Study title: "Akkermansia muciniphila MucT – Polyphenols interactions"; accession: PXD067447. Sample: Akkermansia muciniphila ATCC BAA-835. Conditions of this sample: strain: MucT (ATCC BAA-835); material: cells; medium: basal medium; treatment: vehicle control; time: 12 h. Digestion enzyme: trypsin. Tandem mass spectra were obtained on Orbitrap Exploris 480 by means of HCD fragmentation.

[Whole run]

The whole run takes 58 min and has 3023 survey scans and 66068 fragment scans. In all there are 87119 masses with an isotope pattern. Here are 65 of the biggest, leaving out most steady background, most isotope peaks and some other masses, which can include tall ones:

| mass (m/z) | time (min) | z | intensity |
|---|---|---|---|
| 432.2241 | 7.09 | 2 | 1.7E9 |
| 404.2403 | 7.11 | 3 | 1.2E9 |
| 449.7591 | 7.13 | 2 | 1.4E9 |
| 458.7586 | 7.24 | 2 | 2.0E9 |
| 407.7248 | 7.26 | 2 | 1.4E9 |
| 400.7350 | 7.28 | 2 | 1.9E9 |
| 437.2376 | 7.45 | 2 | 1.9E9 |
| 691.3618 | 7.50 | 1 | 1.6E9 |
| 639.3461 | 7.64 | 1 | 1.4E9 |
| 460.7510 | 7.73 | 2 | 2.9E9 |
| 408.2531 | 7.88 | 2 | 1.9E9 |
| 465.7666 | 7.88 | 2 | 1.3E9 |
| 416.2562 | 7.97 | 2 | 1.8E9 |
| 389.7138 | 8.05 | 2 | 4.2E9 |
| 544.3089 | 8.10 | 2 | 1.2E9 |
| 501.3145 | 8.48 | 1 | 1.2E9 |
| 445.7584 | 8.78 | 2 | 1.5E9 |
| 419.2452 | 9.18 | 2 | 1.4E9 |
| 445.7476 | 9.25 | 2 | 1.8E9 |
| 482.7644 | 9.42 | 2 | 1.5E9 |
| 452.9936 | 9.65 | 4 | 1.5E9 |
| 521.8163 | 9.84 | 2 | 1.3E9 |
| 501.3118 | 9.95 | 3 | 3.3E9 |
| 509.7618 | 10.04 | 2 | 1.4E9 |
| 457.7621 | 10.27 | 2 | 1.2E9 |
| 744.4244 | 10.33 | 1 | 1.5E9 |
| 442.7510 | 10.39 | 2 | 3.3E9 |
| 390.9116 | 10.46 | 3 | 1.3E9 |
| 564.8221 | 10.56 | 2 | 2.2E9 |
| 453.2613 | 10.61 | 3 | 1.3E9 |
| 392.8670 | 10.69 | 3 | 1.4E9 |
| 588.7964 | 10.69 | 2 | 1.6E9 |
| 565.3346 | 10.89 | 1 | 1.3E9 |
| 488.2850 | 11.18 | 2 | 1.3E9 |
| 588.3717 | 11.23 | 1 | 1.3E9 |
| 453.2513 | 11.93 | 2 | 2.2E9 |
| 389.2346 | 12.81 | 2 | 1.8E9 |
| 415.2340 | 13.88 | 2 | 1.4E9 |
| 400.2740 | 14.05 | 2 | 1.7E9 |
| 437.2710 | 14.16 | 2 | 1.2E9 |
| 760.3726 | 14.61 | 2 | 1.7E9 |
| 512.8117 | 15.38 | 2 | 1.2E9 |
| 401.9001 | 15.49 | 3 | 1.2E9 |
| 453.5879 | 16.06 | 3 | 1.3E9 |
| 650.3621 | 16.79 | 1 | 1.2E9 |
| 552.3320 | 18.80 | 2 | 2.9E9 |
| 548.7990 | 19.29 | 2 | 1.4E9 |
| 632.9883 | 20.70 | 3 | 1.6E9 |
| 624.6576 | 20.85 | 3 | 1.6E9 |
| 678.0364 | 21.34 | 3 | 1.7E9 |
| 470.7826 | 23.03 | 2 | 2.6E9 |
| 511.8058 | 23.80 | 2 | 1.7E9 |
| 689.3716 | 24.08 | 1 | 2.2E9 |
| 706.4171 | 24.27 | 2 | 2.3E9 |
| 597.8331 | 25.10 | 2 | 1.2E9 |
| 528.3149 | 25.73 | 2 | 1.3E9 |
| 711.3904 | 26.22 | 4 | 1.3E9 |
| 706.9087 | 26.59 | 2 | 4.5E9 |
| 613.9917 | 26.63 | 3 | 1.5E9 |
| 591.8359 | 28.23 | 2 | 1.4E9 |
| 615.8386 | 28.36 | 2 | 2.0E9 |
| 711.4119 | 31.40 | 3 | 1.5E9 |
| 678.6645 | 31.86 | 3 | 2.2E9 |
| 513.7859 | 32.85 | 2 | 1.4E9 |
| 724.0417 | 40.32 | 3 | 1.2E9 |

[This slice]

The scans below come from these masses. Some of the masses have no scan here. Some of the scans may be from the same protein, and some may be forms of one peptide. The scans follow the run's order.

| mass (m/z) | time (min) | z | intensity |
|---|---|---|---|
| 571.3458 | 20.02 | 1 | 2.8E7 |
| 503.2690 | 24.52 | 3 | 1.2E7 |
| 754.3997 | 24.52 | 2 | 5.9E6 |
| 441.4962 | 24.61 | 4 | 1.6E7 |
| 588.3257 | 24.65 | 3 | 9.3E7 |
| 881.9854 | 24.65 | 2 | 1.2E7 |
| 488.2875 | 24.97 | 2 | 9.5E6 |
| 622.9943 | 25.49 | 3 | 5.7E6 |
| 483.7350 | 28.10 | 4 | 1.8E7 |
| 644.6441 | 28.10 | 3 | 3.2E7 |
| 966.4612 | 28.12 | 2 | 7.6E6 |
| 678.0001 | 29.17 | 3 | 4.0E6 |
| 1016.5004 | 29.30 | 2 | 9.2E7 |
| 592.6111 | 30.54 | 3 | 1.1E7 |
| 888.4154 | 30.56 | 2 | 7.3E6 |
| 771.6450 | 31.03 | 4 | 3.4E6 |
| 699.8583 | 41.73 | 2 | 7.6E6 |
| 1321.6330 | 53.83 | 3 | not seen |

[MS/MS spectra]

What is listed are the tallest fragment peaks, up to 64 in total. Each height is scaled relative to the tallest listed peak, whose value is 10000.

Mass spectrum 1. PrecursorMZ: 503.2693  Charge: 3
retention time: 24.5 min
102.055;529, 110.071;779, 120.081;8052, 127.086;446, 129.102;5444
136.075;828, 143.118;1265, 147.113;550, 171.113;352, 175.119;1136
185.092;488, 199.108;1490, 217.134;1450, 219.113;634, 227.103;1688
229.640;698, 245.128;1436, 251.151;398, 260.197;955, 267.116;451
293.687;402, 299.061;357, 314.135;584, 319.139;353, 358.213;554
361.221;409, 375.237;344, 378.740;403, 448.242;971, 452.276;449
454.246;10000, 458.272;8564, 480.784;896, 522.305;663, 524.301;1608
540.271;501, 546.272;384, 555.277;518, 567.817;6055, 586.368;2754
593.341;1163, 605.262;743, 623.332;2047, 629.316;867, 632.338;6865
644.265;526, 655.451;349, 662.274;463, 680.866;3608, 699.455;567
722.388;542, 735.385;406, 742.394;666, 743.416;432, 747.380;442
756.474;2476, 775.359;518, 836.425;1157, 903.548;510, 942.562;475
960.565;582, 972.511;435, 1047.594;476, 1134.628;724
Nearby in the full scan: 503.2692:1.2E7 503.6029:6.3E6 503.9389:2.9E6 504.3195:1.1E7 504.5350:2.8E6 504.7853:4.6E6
Fragment matches: 175.119 y_1 +R, 361.221 y_3 +VS, 458.272 y_4 +P, 229.640 y_4^2+, 586.368 y_5 +K, 293.687 y_5^2+, 699.455 y_6 +I, 756.474 y_7 +G, 378.740 y_7^2+, 903.548 y_8 +F, 452.276 y_8^2+, 960.565 y_9 +G, 480.784 y_9^2+, 1047.594 y_10 +S, 524.301 y_10^2+, 1134.628 y_11 +S, 567.817 y_11^2+, 632.338 y_12^2+ +E, 680.866 y_13^2+ +P, 454.246 y_13^3+, 245.128 b_2 +FP, 605.262 b_6, 623.332 y_12-18^2+, 217.134 a_2, 143.118 int GI-28, 171.113 int GI, 199.108 int PE-28, 227.103 int PE, 314.135 int PES, 102.055 imm(E), 120.081 imm(F)
Peptide call: FPESSGFGIKPVSR
Estimated confidence: very strong, 99%
Not ruled out: none in contention
Source protein: Isocitrate dehydrogenase [NADP] (Amuc_1880, B2UN83)

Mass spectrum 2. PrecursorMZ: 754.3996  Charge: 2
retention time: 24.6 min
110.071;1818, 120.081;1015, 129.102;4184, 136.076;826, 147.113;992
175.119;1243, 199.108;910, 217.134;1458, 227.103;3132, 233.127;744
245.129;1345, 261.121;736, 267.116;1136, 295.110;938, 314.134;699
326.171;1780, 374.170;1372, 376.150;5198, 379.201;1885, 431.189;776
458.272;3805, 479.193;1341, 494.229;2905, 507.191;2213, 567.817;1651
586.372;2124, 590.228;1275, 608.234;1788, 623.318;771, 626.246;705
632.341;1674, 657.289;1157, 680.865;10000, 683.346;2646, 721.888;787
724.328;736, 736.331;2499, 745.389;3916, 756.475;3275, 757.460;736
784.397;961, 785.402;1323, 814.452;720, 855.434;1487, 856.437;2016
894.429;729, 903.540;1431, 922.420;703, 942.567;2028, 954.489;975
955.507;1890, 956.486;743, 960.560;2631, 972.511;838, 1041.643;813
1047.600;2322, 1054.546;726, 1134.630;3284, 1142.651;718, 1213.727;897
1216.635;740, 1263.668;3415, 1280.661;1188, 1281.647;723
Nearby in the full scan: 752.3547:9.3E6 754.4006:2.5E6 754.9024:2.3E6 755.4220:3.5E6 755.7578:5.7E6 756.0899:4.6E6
The same neutral mass as scan 1, in a different charge state and at about the same time. Shared peaks include that scan's y_7, y_8, y_9, y_10, y_11, y_11^2+, y_12^2+ and y_13^2+.
Fragment matches: 175.119 y_1 +R, 458.272 y_4 +PVS, 586.372 y_5 +K, 756.475 y_7 +GI, 903.540 y_8 +F, 960.560 y_9 +G, 1047.600 y_10 +S, 1134.630 y_11 +S, 567.817 y_11^2+, 1263.668 y_12 +E, 632.341 y_12^2+, 680.865 y_13^2+ +P, 245.129 b_2 +FP, 374.170 b_3 +E, 922.420 b_9, 942.567 y_9-18, 217.134 a_2, 745.389 precursor-18^2+, 199.108 int PE-28, 227.103 int PE, 314.134 int PES, 120.081 imm(F)
Peptide call: FPESSGFGIKPVSR
Estimated confidence: very strong, 99%
Not ruled out: none in contention
Source protein: Isocitrate dehydrogenase [NADP] (Amuc_1880, B2UN83)

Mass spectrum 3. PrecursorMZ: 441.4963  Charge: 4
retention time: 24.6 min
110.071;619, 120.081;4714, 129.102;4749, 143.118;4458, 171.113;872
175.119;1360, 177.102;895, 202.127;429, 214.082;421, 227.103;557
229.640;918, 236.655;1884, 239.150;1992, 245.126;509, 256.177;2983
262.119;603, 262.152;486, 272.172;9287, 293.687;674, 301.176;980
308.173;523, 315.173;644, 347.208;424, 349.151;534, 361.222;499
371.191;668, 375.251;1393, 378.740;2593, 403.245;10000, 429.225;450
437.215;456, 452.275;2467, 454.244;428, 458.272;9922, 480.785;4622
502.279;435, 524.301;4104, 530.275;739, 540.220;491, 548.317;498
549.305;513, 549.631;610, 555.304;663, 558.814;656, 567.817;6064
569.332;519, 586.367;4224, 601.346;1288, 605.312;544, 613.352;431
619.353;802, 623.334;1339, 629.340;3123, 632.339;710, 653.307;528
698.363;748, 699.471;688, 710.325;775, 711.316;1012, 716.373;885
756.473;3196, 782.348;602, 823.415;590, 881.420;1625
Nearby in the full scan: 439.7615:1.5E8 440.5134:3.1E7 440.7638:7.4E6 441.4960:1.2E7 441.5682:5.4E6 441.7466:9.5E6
Against scan 1, the neutral mass is about 255.17 Da heavier. The peaks in common include scan 1's y_7, y_7^2+, y_8^2+, y_9^2+, y_10^2+, y_11^2+, y_12^2+ and y_13^3+.
Fragment matches: 175.119 y_1 +R, 262.152 y_2 +S, 361.222 y_3 +V, 458.272 y_4 +P, 229.640 y_4^2+, 586.367 y_5 +K, 293.687 y_5^2+, 756.473 y_7 +GI, 378.740 y_7^2+, 452.275 y_8^2+ +F, 480.785 y_9^2+ +G, 524.301 y_10^2+ +S, 567.817 y_11^2+ +S, 632.339 y_12^2+ +E, 454.244 y_13^3+ +P, 555.304 y_15^3+ +RF, 256.177 b_2 +VR, 403.245 b_3 +F, 202.127 b_3^2+, 629.340 b_5 +PE, 315.173 b_5^2+, 716.373 b_6 +S, 245.126 y_2-17, 558.814 y_11-18^2+, 623.334 y_12-18^2+, 239.150 b_2-17, 120.081 b_2-17^2+, 698.363 b_6-18, 375.251 a_3, 601.346 a_5, 143.118 int GI-28, 171.113 int GI, 227.103 int PE, 262.119 int GFG, 349.151 int SGFG, 530.275 int RFPE
Peptide call: VRFPESSGFGIKPVSR
Estimated confidence: very strong, 99%
Not ruled out: none in contention
Source protein: Isocitrate dehydrogenase [NADP] (Amuc_1880, B2UN83)

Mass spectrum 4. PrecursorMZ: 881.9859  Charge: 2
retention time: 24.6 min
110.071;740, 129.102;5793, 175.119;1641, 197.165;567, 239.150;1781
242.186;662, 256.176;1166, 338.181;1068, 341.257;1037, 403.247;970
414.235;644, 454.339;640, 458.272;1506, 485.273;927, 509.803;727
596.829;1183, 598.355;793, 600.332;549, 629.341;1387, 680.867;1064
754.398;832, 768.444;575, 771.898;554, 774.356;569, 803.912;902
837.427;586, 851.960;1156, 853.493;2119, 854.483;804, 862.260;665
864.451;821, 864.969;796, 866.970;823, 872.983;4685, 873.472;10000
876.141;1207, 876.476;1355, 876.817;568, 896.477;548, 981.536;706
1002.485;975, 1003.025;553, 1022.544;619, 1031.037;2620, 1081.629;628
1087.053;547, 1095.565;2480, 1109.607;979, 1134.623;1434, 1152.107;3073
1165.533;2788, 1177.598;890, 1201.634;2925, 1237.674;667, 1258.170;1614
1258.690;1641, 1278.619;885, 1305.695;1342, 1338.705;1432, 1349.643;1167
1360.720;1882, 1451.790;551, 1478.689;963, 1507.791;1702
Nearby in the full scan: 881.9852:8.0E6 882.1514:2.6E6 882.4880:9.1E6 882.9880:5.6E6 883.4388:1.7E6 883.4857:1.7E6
Same neutral mass as scan 3, at another charge and at about the same time. The peaks in common include that scan's b_2, b_3, b_5, y_1 and y_4.
Fragment matches: 175.119 y_1 +R, 458.272 y_4 +PVS, 1134.623 y_11, 1360.720 y_13 +PE, 680.867 y_13^2+, 1507.791 y_14 +F, 754.398 y_14^2+, 256.176 b_2 +VR, 403.247 b_3 +F, 629.341 b_5 +PE, 1177.598 b_11, 1305.695 b_12 +K, 239.150 b_2-17, 872.983 precursor-18^2+, 873.472 precursor-17^2+
Peptide call: VRFPESSGFGIKPVSR
Estimated confidence: strong, 90%
Not ruled out: none in contention
Source protein: Isocitrate dehydrogenase [NADP] (Amuc_1880, B2UN83)

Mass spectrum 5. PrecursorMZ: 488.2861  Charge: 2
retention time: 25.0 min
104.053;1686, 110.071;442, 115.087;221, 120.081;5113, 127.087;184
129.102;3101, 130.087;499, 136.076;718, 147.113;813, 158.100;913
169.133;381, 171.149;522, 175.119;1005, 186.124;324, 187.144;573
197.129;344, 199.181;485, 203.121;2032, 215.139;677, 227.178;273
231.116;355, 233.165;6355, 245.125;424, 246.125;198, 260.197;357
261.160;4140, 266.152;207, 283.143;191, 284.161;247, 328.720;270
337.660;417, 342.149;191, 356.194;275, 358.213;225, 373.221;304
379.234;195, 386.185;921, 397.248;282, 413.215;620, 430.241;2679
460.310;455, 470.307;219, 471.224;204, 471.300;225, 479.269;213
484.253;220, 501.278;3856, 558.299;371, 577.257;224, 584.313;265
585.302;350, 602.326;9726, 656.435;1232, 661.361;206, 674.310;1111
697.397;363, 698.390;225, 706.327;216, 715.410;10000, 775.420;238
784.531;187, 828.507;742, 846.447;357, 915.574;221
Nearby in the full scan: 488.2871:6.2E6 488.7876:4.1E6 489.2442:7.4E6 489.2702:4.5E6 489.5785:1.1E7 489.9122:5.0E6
Fragment matches: 175.119 y_1 +R, 373.221 y_3 +PT, 430.241 y_4 +G, 501.278 y_5 +A, 602.326 y_6 +T, 715.410 y_7 +I, 358.213 y_7^2+, 261.160 b_2 +FL, 356.194 y_3-17, 413.215 y_4-17, 484.253 y_5-17, 584.313 y_6-18, 585.302 y_6-17, 697.397 y_7-18, 698.390 y_7-17, 233.165 a_2, 187.144 int IT-28, 197.129 int IT-18, 199.181 int LI-28, 215.139 int IT, 227.178 int LI, 120.081 imm(F)
Peptide call: FLITAGPTR
Estimated confidence: very strong, 99%
Not ruled out: none in contention
Source protein: Phosphopantothenate--cysteine ligase (Amuc_0471, B2UNT9)
Probable co-eluting peptide: MVVNGKDGYAMKPVSILK (4+), giving 147.113 y_1, 231.116 b_2, 260.197 y_2, 460.310 y_4, 656.435 y_6, 784.531 y_7, 915.574 y_8

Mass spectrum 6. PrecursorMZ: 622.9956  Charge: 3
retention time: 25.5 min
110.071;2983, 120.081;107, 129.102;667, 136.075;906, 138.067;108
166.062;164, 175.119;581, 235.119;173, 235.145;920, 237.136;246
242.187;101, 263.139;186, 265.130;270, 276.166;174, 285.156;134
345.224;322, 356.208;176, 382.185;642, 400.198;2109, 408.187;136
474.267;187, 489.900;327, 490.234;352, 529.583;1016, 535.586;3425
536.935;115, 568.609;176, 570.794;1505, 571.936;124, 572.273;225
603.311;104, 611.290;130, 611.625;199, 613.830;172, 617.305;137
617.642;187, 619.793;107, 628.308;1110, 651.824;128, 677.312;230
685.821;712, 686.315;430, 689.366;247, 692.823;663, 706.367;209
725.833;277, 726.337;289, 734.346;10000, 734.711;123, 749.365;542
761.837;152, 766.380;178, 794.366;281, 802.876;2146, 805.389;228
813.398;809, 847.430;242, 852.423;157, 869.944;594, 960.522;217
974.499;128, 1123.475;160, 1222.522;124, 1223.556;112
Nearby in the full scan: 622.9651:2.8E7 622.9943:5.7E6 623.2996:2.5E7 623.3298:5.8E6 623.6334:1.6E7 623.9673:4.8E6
Fragment matches: 175.119 y_1 +R, 572.273 y_8^2+, 692.823 y_11^2+ +GSP, 749.365 y_12^2+ +I, 813.398 y_13^2+ +Q, 869.944 y_14^2+ +L, 242.187 b_2 +KL, 1223.556 y_9-17, 120.081 imm(F), 136.075 imm(Y)
Peptide call: KLQIGSPFNYREQMR
Estimated confidence: strong, 90%
Not ruled out: none in contention
Source protein: Helicase c2 (Amuc_1197, B2URD7)
Probable co-eluting peptide: YVHPDDFARYEEVAR (3+), giving 263.139 b_2, 345.224 y_3, 400.198 b_3, 474.267 y_4, 603.311 y_5, 766.380 y_6

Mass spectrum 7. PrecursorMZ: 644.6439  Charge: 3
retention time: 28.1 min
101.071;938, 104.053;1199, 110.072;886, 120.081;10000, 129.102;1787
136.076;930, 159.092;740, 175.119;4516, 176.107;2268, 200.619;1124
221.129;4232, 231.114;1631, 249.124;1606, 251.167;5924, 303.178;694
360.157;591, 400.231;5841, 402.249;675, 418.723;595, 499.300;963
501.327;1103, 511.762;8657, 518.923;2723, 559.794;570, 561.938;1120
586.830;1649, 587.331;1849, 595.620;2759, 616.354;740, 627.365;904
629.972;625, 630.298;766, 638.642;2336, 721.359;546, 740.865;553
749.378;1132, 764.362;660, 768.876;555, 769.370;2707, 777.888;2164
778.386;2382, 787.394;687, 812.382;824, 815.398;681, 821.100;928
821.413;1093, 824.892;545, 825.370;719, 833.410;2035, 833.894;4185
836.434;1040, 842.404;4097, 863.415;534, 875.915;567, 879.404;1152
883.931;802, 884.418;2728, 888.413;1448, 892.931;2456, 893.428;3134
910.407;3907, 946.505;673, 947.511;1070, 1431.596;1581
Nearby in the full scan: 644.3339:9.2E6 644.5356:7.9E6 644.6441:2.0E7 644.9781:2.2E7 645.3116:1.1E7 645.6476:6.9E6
Fragment matches: 175.119 y_1 +R, 501.327 y_4 +VAR, 251.167 y_4^2+, 616.354 y_5 +D, 836.434 y_7 +GY, 418.723 y_7^2+, 511.762 y_8^2+ +W, 749.378 y_12^2+, 777.888 y_13^2+ +G, 518.923 y_13^3+, 842.404 y_14^2+ +E, 561.938 y_14^3+, 892.931 y_15^2+ +T, 595.620 y_15^3+, 249.124 b_2 +FT, 910.407 b_8, 1431.596 b_12, 879.404 b_15^2+ +VAR, 740.865 y_12-17^2+, 768.876 y_13-18^2+, 769.370 y_13-17^2+, 833.894 y_14-17^2+, 883.931 y_15-18^2+, 884.418 y_15-17^2+, 231.114 b_2-18, 360.157 b_3-18, 221.129 a_2, 638.642 precursor-18^3+, 120.081 imm(F), 136.076 imm(Y), 159.092 imm(W), 778.386 y_13^2+ 13C, 893.428 y_15^2+ 13C
Peptide call: FTEGGFRDWGYDVARR
Estimated confidence: very strong, 99%
Not ruled out: none in contention
Source protein: Isocitrate dehydrogenase [NADP] (Amuc_1880, B2UN83)

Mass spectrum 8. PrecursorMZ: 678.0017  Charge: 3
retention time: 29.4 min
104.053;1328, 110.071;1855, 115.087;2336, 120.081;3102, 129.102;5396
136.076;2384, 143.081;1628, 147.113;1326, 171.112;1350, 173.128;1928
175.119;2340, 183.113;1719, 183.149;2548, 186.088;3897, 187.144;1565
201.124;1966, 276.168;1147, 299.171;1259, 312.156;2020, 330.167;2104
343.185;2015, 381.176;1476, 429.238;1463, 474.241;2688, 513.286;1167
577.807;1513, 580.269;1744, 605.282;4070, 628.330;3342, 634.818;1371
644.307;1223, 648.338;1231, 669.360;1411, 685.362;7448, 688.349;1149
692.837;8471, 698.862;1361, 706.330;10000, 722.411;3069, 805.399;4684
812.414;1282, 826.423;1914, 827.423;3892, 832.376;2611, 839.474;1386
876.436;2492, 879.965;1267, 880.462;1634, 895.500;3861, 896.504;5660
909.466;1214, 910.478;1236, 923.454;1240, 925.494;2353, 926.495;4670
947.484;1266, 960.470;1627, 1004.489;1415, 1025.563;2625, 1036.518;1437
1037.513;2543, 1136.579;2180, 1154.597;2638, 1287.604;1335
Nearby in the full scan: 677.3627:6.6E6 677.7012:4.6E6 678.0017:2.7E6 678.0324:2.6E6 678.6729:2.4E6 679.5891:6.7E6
Fragment matches: 175.119 y_1 +R, 474.241 y_4 +QNG, 605.282 y_5 +M, 706.330 y_6 +T, 805.399 y_7 +V, 876.436 y_8 +A, 1004.489 y_10 +GA, 1287.604 y_13 +PAD, 644.307 y_13^2+, 692.837 y_14^2+ +P, 186.088 b_2 +AN, 299.171 b_3 +L, 648.338 b_6 +TFT, 381.176 int PPAD, 104.053 imm(M), 120.081 imm(F)
Peptide call: ANLTFTPPADGAAVTMQNGR
Estimated confidence: very strong, 99%
Not ruled out: none in contention
Source protein: Isocitrate dehydrogenase [NADP] (Amuc_1880, B2UN83)

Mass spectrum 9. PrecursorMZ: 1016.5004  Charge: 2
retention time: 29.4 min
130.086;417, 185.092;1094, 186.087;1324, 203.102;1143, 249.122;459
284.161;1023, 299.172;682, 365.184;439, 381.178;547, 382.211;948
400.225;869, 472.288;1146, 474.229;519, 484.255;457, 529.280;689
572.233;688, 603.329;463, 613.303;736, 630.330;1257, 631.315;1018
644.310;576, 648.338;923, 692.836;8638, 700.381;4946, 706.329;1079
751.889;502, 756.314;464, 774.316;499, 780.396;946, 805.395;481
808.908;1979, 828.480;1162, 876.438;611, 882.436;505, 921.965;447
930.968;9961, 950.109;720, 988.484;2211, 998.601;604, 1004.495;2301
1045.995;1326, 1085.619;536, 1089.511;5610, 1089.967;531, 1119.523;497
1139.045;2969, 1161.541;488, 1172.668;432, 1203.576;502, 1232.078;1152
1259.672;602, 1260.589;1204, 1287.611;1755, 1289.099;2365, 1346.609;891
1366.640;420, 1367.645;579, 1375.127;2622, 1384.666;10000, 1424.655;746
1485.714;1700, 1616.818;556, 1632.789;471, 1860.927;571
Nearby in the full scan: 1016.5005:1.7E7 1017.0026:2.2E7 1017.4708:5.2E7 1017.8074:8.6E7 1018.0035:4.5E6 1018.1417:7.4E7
The same neutral mass as scan 8, in a different charge state and at about the same time. Recurring here: scan 8's b_6, y_6, y_7, y_8, y_10, y_13, y_13^2+ and y_14^2+.
Fragment matches: 706.329 y_6, 805.395 y_7 +V, 876.438 y_8 +A, 1004.495 y_10 +GA, 1119.523 y_11 +D, 1287.611 y_13 +PA, 644.310 y_13^2+, 1384.666 y_14 +P, 692.836 y_14^2+, 1485.714 y_15 +T, 1632.789 y_16 +F, 186.087 b_2 +AN, 299.172 b_3 +L, 648.338 b_6 +TFT, 1367.645 y_14-17, 382.211 b_4-18, 529.280 b_5-18, 630.330 b_6-18, 631.315 b_6-17, 381.178 int PPAD
Peptide call: ANLTFTPPADGAAVTMQNGR
Estimated confidence: very strong, 99%
Not ruled out: none in contention
Source protein: Isocitrate dehydrogenase [NADP] (Amuc_1880, B2UN83)
Probable co-eluting peptide: TTVGDGGGEVSDDPFGGGGESSSGLKPMPSIR (3+), giving 203.102 b_2, 472.288 y_4, 603.329 y_5, 700.381 y_6, 828.480 y_7, 1085.619 y_10, 1259.672 y_12, 1616.818 y_17, 1860.927 y_19

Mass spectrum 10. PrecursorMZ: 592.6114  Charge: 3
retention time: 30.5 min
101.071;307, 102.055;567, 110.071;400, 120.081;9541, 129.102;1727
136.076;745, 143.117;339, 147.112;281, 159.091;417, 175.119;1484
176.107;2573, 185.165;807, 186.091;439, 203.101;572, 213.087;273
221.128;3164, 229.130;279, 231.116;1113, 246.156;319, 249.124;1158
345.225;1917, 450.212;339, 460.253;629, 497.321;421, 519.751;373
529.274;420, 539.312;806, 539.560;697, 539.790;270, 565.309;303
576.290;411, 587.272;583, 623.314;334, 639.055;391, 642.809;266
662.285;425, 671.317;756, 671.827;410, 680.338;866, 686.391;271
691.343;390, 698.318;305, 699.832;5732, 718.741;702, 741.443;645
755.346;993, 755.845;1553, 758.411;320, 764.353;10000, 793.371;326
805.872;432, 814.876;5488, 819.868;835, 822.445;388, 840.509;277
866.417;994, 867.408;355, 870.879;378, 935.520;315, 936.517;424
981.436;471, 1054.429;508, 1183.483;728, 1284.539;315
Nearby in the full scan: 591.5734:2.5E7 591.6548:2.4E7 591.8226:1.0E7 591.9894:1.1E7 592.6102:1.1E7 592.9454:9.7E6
Against scan 7, this peptide measures about 156.10 Da lighter. Shared peaks include scan 7's b_2 and y_1. Shifted by that mass, divided by the ion's charge: that scan's y_4 to 345.225 (y_3 here), y_5 to 460.253 (y_4 here), y_7 to 680.338 (y_6 here), y_12^2+ to 671.317 (y_11^2+ here), y_13^2+ to 699.832 (y_12^2+ here).
Fragment matches: 175.119 y_1 +R, 246.156 y_2 +A, 345.225 y_3 +V, 460.253 y_4 +D, 623.314 y_5 +Y, 680.338 y_6 +G, 866.417 y_7 +W, 981.436 y_8 +D, 642.809 y_10^2+ +FR, 671.317 y_11^2+ +G, 699.832 y_12^2+ +G, 764.353 y_13^2+ +E, 814.876 y_14^2+ +T, 249.124 b_2 +FT, 229.130 y_2-17, 755.346 y_13-18^2+, 755.845 y_13-17^2+, 805.872 y_14-18^2+, 231.116 b_2-18, 221.128 a_2, 102.055 imm(E), 120.081 imm(F), 136.076 imm(Y), 159.091 imm(W)
Peptide call: FTEGGFRDWGYDVAR
Estimated confidence: very strong, 99%
Not ruled out: none in contention
Source protein: Isocitrate dehydrogenase [NADP] (Amuc_1880, B2UN83)

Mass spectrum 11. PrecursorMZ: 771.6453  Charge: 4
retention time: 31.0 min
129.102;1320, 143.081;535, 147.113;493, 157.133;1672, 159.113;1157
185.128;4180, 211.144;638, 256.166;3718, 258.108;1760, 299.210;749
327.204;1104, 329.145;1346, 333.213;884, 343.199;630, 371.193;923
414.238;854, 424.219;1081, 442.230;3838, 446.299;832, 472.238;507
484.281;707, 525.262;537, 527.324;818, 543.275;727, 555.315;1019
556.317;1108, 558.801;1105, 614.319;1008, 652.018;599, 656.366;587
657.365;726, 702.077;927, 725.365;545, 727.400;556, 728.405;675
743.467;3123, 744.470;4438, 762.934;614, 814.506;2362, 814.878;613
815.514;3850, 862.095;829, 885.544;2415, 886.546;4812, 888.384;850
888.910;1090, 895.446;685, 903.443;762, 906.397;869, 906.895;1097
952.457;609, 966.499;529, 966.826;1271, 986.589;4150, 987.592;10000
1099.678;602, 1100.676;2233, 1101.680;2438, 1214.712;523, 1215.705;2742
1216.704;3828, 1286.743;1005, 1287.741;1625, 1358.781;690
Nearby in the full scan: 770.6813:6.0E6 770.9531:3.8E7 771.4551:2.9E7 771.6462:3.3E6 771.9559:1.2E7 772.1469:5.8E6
Fragment matches: 814.878 y_14^2+, 952.457 y_16^2+ +KF, 862.095 y_22^3+, 966.499 y_25^3+ +TLV, 728.405 b_13^2+, 159.113 a_2, 966.826 y_25^3+ 13C
Peptide call: SVTLVHKGNIMKFTEGGFRDWGYDVAR
Estimated confidence: weak, 60%
Not ruled out: none in contention
Source protein: Isocitrate dehydrogenase [NADP] (Amuc_1880, B2UN83), if the peptide is right
Probable co-eluting peptide: LAAADITAAPTVLSVK (2+), giving 147.113 y_1, 185.128 b_2, 256.166 b_3, 327.204 b_4, 333.213 y_3, 442.230 b_5, 446.299 y_4, 555.315 b_6, 656.366 b_7, 727.400 b_8, 743.467 y_7, 814.506 y_8, 885.544 y_9, 986.589 y_10, 1099.678 y_11

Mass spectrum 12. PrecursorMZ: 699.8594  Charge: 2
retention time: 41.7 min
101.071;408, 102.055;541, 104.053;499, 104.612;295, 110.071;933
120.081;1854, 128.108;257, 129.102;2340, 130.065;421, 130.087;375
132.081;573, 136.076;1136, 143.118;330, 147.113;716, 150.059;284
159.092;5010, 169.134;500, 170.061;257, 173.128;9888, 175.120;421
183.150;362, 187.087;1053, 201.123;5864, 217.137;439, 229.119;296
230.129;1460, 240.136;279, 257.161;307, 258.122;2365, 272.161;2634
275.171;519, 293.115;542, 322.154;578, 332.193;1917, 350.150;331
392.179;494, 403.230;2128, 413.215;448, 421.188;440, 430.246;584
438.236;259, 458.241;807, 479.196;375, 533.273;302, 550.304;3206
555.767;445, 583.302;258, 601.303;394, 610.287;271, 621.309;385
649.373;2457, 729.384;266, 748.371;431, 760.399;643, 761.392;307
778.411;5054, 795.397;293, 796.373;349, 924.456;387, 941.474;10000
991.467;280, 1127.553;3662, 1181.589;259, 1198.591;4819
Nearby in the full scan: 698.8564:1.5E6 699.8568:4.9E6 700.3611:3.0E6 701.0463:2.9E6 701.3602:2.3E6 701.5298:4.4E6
Fragment matches: 147.113 y_1 +K, 275.171 y_2 +Q, 332.193 y_3 +G, 403.230 y_4 +A, 550.304 y_5 +F, 649.373 y_6 +V, 778.411 y_7 +E, 941.474 y_8 +Y, 1127.553 y_9 +W, 1198.591 y_10 +A, 201.123 b_2 +SI, 272.161 b_3 +A, 458.241 b_4 +W, 621.309 b_5 +Y, 129.102 y_1-18, 130.087 y_1-17, 257.161 y_2-18, 533.273 y_5-17, 760.399 y_7-18, 924.456 y_8-17, 555.767 y_9-17^2+, 173.128 a_2, 430.246 a_4, 229.119 int EV, 230.129 int AW-28, 258.122 int AW, 293.115 int YE, 322.154 int WY-28, 350.150 int WY, 421.188 int AWY, 479.196 int WYE, 101.071 imm(Q), 102.055 imm(E), 120.081 imm(F), 136.076 imm(Y), 159.092 imm(W)
Peptide call: SIAWYEVFAGQK
Estimated confidence: very strong, 99%
Not ruled out: none in contention
Source protein: Isocitrate dehydrogenase [NADP] (Amuc_1880, B2UN83)

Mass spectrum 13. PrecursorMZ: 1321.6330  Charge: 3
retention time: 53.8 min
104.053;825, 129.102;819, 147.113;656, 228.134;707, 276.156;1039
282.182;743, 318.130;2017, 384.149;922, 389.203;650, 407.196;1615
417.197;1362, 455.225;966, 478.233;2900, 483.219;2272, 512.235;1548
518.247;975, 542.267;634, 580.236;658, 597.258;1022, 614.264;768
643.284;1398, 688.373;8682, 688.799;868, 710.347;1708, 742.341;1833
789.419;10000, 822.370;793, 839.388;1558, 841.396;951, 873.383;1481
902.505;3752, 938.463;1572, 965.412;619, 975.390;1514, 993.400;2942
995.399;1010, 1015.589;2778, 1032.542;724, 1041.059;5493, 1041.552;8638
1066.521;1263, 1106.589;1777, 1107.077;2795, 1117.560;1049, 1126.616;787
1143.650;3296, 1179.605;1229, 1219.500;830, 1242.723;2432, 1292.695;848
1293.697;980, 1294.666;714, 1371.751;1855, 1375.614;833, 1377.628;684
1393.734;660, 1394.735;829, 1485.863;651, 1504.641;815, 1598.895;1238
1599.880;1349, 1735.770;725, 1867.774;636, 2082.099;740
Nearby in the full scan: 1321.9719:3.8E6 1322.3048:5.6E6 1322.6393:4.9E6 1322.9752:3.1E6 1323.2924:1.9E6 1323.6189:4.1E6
Fragment matches: no ion series assigned
Peptide call: not identified
Seems to contain ions of: TTDVTGCCTLPEGVEM(+15.99)VMPGDNVNLEVQLITPIAMEK (3+), giving 147.113 y_1, 276.156 y_2, 318.130 b_3, 407.196 y_3, 417.197 b_4, 478.233 y_4, 518.247 b_5, 688.373 y_6, 789.419 y_7, 902.505 y_8, 1015.589 y_9, 1143.650 y_10, 1371.751 y_12

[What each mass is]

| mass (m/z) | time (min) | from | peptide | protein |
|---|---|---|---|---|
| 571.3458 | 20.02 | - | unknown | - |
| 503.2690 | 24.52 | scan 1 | FPESSGFGIKPVSR | Isocitrate dehydrogenase [NADP] (B2UN83) |
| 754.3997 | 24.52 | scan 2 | FPESSGFGIKPVSR | Isocitrate dehydrogenase [NADP] (B2UN83) |
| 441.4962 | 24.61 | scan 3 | VRFPESSGFGIKPVSR | Isocitrate dehydrogenase [NADP] (B2UN83) |
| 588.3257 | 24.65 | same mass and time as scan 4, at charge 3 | VRFPESSGFGIKPVSR | Isocitrate dehydrogenase [NADP] (B2UN83) |
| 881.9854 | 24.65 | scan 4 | VRFPESSGFGIKPVSR | Isocitrate dehydrogenase [NADP] (B2UN83) |
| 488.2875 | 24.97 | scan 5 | FLITAGPTR | Phosphopantothenate--cysteine ligase (B2UNT9) |
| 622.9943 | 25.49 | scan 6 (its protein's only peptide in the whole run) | KLQIGSPFNYREQMR | Helicase c2 (B2URD7) (rests on one peptide) |
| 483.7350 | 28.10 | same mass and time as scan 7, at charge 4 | FTEGGFRDWGYDVARR | Isocitrate dehydrogenase [NADP] (B2UN83) |
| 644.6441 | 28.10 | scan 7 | FTEGGFRDWGYDVARR | Isocitrate dehydrogenase [NADP] (B2UN83) |
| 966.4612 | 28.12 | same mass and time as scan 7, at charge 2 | FTEGGFRDWGYDVARR | Isocitrate dehydrogenase [NADP] (B2UN83) |
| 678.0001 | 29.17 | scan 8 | ANLTFTPPADGAAVTMQNGR | Isocitrate dehydrogenase [NADP] (B2UN83) |
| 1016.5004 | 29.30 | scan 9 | ANLTFTPPADGAAVTMQNGR | Isocitrate dehydrogenase [NADP] (B2UN83) |
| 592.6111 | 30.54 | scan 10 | FTEGGFRDWGYDVAR | Isocitrate dehydrogenase [NADP] (B2UN83) |
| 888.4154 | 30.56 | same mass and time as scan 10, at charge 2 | FTEGGFRDWGYDVAR | Isocitrate dehydrogenase [NADP] (B2UN83) |
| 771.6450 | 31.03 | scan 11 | SVTLVHKGNIMKFTEGGFRDWGYDVAR (uncertain) | Isocitrate dehydrogenase [NADP] (B2UN83), if the peptide is right |
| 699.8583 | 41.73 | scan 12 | SIAWYEVFAGQK | Isocitrate dehydrogenase [NADP] (B2UN83) |
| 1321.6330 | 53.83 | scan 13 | unknown | - |

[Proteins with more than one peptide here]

- Scans 1, 2, 3, 4, 7, 8, 9, 10 and 12: 6 peptides of Isocitrate dehydrogenase [NADP] (Amuc_1880, B2UN83). These scans cover residues 2-21, 63-74, 189-204 and 237-252 of its 415 residues. Scan 11 may belong here too.